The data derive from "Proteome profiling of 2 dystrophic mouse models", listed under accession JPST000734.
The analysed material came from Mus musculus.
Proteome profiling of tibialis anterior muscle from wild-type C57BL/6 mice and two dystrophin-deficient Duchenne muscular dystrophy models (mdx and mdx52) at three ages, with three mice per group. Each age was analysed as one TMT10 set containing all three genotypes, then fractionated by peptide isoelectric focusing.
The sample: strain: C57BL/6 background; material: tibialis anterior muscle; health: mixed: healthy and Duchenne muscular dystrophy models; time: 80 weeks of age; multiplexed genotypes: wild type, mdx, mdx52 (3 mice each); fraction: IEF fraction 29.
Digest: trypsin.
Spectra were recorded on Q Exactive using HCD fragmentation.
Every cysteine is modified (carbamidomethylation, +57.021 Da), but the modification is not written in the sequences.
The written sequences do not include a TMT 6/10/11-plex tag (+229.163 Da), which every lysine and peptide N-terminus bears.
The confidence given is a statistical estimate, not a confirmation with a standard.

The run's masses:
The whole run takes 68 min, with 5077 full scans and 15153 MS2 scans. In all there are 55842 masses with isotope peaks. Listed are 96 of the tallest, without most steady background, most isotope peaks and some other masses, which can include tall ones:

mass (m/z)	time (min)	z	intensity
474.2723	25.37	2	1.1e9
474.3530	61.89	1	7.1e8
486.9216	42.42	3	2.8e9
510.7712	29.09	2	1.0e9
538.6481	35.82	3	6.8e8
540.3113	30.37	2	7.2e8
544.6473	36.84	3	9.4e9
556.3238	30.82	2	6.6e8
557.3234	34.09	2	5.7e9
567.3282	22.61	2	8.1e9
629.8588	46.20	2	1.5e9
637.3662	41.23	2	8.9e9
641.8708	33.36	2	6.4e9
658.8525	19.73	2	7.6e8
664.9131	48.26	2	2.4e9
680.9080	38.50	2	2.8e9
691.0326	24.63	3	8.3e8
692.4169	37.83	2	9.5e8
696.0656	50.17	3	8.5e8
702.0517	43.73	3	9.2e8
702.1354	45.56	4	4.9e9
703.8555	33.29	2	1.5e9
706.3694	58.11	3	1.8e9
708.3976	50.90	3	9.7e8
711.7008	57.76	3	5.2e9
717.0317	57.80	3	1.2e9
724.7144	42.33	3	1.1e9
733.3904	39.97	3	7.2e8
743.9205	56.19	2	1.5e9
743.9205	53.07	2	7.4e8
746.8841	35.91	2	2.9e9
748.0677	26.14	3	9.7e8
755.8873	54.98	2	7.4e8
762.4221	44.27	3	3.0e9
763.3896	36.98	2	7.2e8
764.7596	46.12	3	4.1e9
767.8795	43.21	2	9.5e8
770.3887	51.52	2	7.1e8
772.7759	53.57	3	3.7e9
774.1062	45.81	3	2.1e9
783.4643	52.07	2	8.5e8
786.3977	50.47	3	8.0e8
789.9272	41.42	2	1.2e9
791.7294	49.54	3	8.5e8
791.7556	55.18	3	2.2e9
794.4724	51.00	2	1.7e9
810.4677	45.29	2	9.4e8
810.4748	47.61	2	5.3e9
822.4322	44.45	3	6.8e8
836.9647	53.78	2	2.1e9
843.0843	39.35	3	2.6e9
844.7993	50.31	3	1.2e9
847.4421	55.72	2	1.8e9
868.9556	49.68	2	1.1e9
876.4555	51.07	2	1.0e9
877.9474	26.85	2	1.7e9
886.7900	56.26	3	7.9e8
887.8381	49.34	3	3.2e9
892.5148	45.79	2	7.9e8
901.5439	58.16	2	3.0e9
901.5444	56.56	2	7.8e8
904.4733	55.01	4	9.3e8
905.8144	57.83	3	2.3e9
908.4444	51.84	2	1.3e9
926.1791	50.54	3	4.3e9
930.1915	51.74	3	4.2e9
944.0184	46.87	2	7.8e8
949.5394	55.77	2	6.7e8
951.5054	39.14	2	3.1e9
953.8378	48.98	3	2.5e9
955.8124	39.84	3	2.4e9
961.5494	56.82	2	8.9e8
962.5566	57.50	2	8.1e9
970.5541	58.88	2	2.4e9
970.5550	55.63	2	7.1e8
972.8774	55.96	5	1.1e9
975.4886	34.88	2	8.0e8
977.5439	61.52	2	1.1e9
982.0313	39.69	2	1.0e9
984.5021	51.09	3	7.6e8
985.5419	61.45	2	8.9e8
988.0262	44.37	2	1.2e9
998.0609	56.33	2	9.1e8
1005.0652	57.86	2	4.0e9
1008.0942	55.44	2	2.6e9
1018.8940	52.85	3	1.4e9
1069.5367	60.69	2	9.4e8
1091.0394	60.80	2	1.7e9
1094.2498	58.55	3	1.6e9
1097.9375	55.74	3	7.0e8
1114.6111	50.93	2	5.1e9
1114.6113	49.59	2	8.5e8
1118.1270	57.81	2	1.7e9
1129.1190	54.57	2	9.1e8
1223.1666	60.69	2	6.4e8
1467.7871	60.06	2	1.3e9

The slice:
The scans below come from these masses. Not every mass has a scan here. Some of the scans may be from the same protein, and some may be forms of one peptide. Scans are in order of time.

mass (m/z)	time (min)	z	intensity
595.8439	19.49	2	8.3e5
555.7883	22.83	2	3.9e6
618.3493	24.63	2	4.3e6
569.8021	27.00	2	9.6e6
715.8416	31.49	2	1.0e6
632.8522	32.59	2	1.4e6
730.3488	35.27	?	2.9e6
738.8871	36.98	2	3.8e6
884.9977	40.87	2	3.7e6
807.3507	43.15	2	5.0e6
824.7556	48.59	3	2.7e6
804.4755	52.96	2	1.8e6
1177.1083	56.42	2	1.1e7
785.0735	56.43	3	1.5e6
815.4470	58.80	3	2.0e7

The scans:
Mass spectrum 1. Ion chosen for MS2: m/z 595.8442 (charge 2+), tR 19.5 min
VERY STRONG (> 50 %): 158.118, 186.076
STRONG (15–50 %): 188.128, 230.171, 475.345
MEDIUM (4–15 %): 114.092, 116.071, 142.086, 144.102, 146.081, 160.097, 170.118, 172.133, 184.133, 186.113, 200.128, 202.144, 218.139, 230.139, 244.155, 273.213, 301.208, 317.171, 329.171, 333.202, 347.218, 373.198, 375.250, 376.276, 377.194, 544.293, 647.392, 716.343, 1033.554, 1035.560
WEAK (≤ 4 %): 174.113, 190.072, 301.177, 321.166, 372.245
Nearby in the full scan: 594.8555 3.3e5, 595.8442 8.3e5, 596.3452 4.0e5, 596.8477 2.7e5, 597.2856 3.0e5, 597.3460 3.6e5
Annotated peaks:
- 230.171: tag ion
- 475.345: y2
- 373.198: y5-NH3^2+
- 716.343: b6
- 544.293: b4
- 301.208: b1
- 376.276: y1
- 647.392: y4
- 273.213: a1
- 372.245: b2
Possible peptides:
* AAGDGDVK	very high, 99%

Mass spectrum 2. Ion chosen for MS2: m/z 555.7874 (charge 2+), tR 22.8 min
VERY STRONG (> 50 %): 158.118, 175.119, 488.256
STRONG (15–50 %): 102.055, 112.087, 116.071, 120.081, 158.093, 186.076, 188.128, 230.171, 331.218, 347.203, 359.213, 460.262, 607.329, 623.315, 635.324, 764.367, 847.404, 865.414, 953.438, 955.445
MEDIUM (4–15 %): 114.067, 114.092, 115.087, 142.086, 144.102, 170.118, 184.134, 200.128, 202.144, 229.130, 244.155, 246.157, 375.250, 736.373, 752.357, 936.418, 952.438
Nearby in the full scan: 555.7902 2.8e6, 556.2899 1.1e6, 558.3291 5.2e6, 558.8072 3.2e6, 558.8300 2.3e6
Annotated peaks:
- 175.119: y1
- 488.256: b2
- 764.367: b4
- 230.171: tag ion
- 158.093: y1-NH3
- 635.324: b3
- 359.213: b1
- 347.203: y3
- 331.218: a1
- 623.315: y5
- 865.414: b5
- 120.081: imm F
- 112.087: imm R-NH3
- 102.055: imm E
- 607.329: a3
- 847.404: b5-H2O
- 460.262: a2
- 736.373: a4
- 752.357: y6
- 229.130: y2-NH3
- 246.157: y2
Possible peptides:
* EEFETAR	very high, 99%

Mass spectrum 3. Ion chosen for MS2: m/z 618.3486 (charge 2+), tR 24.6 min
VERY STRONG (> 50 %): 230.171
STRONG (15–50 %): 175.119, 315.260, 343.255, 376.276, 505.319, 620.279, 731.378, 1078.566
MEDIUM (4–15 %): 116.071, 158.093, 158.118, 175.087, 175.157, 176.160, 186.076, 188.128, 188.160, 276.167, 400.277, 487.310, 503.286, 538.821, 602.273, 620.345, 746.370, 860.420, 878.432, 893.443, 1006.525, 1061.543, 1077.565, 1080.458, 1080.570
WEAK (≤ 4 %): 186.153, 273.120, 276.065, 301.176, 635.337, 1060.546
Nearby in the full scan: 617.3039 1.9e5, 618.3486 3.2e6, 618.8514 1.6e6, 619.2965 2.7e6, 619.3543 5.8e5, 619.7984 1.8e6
Annotated peaks:
- 230.171: tag ion
- 505.319: y2
- 315.260: a1
- 731.378: b5
- 343.255: b1
- 376.276: y1
- 893.443: y6
- 487.310: b3
- 620.345: y3
- 400.277: b2
- 860.420: b6
Possible peptides:
* IGSEDEK	very high, 99%

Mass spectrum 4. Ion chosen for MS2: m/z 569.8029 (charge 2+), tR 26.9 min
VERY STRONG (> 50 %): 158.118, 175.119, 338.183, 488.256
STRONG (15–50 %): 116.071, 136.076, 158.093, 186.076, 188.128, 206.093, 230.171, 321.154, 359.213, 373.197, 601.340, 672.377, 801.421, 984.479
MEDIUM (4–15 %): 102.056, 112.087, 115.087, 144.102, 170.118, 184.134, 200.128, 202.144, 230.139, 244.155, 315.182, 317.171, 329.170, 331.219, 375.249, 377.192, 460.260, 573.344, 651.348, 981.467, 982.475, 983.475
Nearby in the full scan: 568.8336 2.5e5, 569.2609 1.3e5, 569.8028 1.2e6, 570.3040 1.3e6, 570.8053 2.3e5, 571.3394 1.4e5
Annotated peaks:
- 338.183: y2
- 175.119: y1
- 488.256: b2
- 136.076: imm Y
- 230.171: tag ion
- 672.377: b4
- 601.340: b3
- 158.093: y1-NH3
- 359.213: b1
- 801.421: b5
- 321.154: y2-NH3
- 317.171: y5-H2O^2+
- 331.219: a1
- 460.260: a2
- 112.087: imm R-NH3
- 651.348: y5
- 102.056: imm E
- 573.344: a3
Possible peptides:
* EEIAEYR	very high, 99%

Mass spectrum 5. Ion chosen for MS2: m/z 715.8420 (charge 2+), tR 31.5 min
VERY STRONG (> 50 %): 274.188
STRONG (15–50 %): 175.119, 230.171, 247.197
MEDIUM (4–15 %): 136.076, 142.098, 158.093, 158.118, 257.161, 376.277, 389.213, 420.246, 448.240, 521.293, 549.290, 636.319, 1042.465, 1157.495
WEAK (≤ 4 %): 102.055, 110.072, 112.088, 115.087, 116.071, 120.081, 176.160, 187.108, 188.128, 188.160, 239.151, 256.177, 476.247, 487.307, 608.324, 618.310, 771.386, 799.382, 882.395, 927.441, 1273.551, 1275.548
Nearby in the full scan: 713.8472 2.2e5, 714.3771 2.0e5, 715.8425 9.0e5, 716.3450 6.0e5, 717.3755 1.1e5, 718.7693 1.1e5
Annotated peaks:
- 274.188: y2
- 175.119: y1
- 230.171: tag ion
- 136.076: imm Y
- 1157.495: b7
- 636.319: b3
- 448.240: b1
- 158.093: y1-NH3
- 257.161: y2-NH3
- 389.213: y3
- 549.290: b2
- 420.246: a1
- 1042.465: b6
- 521.293: a2
- 799.382: b4
- 112.088: imm R-NH3
- 927.441: b5
- 882.395: y7
- 771.386: a4
- 608.324: a3
- 618.310: b3-H2O
- 256.177: y2-H2O
Possible peptides:
* W(diox)TSYQDDVR	high, 90%

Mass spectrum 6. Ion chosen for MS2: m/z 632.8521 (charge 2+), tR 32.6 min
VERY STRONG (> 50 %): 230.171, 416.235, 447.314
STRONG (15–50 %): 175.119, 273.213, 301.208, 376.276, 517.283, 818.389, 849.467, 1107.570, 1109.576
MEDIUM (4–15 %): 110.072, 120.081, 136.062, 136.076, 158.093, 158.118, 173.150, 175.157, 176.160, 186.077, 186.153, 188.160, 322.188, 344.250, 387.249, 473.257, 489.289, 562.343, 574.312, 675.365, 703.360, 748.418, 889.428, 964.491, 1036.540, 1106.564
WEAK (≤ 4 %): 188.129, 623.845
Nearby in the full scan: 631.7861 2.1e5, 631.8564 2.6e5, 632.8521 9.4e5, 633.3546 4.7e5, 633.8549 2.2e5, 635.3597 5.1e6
Annotated peaks:
- 230.171: tag ion
- 447.314: y2
- 416.235: b2
- 818.389: b5
- 376.276: y1
- 301.208: b1
- 273.213: a1
- 849.467: y5
- 517.283: b3
- 562.343: y3
- 703.360: b4
- 675.365: a4
- 889.428: b6
- 748.418: y4
- 964.491: y6
- 489.289: a3
- 623.845: parent-H2O^2+
Possible peptides:
* ADTWDAK	very high, 99%

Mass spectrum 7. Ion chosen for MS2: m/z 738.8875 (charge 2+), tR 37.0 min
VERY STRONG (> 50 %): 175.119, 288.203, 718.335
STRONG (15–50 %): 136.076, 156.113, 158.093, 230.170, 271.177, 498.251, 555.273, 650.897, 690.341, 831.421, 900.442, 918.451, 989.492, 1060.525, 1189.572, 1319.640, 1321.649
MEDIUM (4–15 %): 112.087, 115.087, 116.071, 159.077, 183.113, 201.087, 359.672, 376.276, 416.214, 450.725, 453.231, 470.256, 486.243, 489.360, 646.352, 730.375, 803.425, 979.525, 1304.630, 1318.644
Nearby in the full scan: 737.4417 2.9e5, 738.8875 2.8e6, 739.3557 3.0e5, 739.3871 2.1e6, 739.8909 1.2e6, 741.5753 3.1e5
Annotated peaks:
- 288.203: y2
- 175.119: y1
- 718.335: b5
- 555.273: b4
- 690.341: a5
- 230.170: tag ion
- 831.421: b6
- 158.093: y1-NH3
- 136.076: imm Y
- 271.177: y2-NH3
- 918.451: b7
- 498.251: b3
- 1060.525: b9
- 1189.572: b10
- 989.492: b8
- 900.442: b7-H2O
- 646.352: y6
- 730.375: parent-NH3^2+
- 470.256: a3
- 112.087: imm R-NH3
- 201.087: internal AE
- 979.525: y9
- 159.077: internal SA
- 803.425: a6
Possible peptides:
* D(-h2o)GNGYISAAELR	high, 85%

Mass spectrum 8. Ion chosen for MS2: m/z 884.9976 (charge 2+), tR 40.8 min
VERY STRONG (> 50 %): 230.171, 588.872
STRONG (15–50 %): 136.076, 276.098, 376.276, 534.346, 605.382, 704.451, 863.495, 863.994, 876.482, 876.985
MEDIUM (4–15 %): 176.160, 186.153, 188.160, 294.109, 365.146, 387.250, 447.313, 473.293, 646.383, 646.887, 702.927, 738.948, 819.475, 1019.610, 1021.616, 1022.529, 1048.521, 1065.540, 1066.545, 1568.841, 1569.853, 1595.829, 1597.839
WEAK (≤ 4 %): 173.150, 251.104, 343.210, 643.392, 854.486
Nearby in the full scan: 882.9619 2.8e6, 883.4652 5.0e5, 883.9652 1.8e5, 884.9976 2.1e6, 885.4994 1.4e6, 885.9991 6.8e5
Annotated peaks: no assignments
Possible peptides: not identified

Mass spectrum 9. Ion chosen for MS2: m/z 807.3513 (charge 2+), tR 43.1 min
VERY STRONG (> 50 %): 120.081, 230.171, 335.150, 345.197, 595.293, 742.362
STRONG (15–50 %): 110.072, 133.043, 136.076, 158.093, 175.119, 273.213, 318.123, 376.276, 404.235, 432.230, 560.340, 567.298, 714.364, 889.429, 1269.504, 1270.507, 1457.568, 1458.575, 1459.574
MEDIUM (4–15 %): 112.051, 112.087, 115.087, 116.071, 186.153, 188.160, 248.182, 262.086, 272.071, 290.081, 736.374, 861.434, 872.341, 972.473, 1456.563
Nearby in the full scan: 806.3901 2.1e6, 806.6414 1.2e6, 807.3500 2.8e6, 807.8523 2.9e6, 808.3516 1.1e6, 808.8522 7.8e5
Annotated peaks:
- 230.171: tag ion
- 335.150: y2
- 345.197: b1
- 742.362: b4
- 595.293: b3
- 120.081: imm F
- 432.230: b2
- 175.119: y1
- 158.093: y1-NH3
- 133.043: imm C(cam)
- 567.298: a3
- 889.429: b5
- 404.235: a2
- 318.123: y2-NH3
- 714.364: a4
- 1270.507: y9 iso1
- 1269.504: y9
- 136.076: imm Y
- 290.081: internal CE
- 112.087: imm R-NH3
- 972.473: b6-H2O
- 262.086: internal TC
- 272.071: internal CE-H2O
- 861.434: a5
- 872.341: y6
Possible peptides:
* DSYFFTCECR	very high, 99%

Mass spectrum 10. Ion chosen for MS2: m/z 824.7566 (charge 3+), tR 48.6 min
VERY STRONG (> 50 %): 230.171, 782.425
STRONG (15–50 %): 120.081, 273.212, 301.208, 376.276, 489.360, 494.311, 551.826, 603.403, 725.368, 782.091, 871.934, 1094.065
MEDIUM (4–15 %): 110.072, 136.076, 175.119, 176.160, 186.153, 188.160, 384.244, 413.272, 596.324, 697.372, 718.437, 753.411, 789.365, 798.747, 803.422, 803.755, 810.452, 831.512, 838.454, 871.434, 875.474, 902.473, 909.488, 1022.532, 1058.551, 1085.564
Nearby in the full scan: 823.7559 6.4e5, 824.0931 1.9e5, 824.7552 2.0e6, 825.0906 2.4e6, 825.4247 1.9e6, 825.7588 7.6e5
Annotated peaks:
- 230.171: tag ion
- 603.403: y3
- 376.276: y1
- 494.311: y6^2+
- 301.208: b1
- 120.081: imm F
- 273.212: a1
- 551.826: y7^2+
- 489.360: y2
- 803.755: parent-CH4SO^3+ iso1
- 718.437: y4
- 384.244: b2-CH4SO
- 831.512: y5
- 810.452: y12^2+
- 803.422: parent-CH4SO^3+
- 789.365: b5-CH4SO
Possible peptides:
* AM(ox)M(ox)EEIAGFEDRLDNLK	very high, 99%

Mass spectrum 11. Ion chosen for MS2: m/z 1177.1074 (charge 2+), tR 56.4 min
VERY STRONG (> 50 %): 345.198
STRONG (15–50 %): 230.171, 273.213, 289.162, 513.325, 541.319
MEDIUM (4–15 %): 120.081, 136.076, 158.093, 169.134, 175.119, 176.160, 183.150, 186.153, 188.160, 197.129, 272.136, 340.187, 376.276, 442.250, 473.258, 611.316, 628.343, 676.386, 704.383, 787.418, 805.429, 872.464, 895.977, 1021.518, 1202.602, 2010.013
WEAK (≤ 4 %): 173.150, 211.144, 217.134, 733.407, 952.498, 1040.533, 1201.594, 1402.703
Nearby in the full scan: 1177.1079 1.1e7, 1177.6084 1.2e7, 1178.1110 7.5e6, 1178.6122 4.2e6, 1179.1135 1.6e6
Annotated peaks:
- 345.198: b1
- 230.171: tag ion
- 541.319: b3
- 289.162: y2
- 513.325: a3
- 442.250: b2
- 175.119: y1
- 704.383: b4
- 628.343: y5
- 183.150: internal PI-CO
- 169.134: internal PV-CO
- 872.464: y7
- 676.386: a4
- 272.136: y2-NH3
- 120.081: imm F
- 197.129: internal PV
- 611.316: y5-NH3
- 805.429: b5
- 1021.518: b7-H2O
- 136.076: imm Y
- 787.418: b5-H2O
- 340.187: internal PIE
- 1202.602: y10 iso1
- 158.093: y1-NH3
- 1201.594: y10
- 211.144: internal PI
- 952.498: b6
Possible peptides:
* DPVYTFSISQNPFPIENR	very high, 99%

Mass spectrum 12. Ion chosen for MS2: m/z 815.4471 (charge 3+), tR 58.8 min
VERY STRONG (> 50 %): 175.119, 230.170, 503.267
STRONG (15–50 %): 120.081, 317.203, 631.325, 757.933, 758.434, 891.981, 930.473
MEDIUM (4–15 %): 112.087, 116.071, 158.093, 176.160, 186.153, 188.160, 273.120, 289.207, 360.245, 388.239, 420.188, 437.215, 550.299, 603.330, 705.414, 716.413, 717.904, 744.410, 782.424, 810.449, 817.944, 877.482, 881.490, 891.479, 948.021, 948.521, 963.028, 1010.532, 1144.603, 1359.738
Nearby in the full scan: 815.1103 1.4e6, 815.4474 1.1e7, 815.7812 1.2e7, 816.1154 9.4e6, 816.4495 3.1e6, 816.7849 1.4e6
Annotated peaks:
- 503.267: b3
- 175.119: y1
- 230.170: tag ion
- 631.325: b4
- 930.473: b7
- 758.434: y10^2+ iso1
- 757.933: y10^2+
- 120.081: imm F
- 317.203: b1
- 891.981: b12^2+ iso1
- 744.410: b5
- 891.479: b12^2+
- 817.944: b11^2+
- 881.490: y7
- 388.239: b2
- 782.424: b10^2+
- 158.093: y1-NH3
- 289.207: a1
- 273.120: y2-NH3
- 948.521: b13^2+ iso1
- 360.245: a2
- 550.299: y4
- 437.215: y3
- 420.188: y3-NH3
- 810.449: y6
- 716.413: a5
- 112.087: imm R-NH3
- 948.021: b13^2+
- 1010.532: y8
- 963.028: y14-NH3^2+
- 705.414: internal FKEA
- 717.904: b9^2+
- 603.330: a4
Possible peptides:
* SADQIADFKEAFLLFDR	very high, 99%

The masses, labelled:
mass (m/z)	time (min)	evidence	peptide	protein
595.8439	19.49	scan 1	AAGDGDVK	Pgrmc2
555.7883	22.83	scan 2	EEFETAR	Syne1
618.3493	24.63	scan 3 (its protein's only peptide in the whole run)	IGSEDEK	Socs6 (or a close relative) (rests on one peptide)
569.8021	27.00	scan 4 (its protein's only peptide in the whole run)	EEIAEYR	Nefm (rests on one peptide)
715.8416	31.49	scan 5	W(diox)TSYQDDVR	Syne1
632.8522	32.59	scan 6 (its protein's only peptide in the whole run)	ADTWDAK	Trip12 (rests on one peptide)
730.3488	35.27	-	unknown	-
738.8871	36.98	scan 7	D(-h2o)GNGYISAAELR	Calm1
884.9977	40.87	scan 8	unknown	-
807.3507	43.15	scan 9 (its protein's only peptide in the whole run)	DSYFFTCECR	Smyd2 (rests on one peptide)
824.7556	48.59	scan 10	AM(ox)M(ox)EEIAGFEDRLDNLK	Syne1
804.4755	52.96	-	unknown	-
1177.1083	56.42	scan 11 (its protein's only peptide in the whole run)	DPVYTFSISQNPFPIENR	Nploc4 (rests on one peptide)
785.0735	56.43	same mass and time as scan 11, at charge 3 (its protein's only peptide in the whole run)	DPVYTFSISQNPFPIENR	Nploc4 (rests on one peptide)
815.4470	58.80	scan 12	SADQIADFKEAFLLFDR	a variant or close relative of Myl1

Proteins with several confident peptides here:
- Scans 2, 5 and 10: 3 peptides of Nesprin-1 (Syne1, Q6ZWR6). These scans cover residues 3389-3397, 3966-3982 and 8114-8120 of its 8799 residues.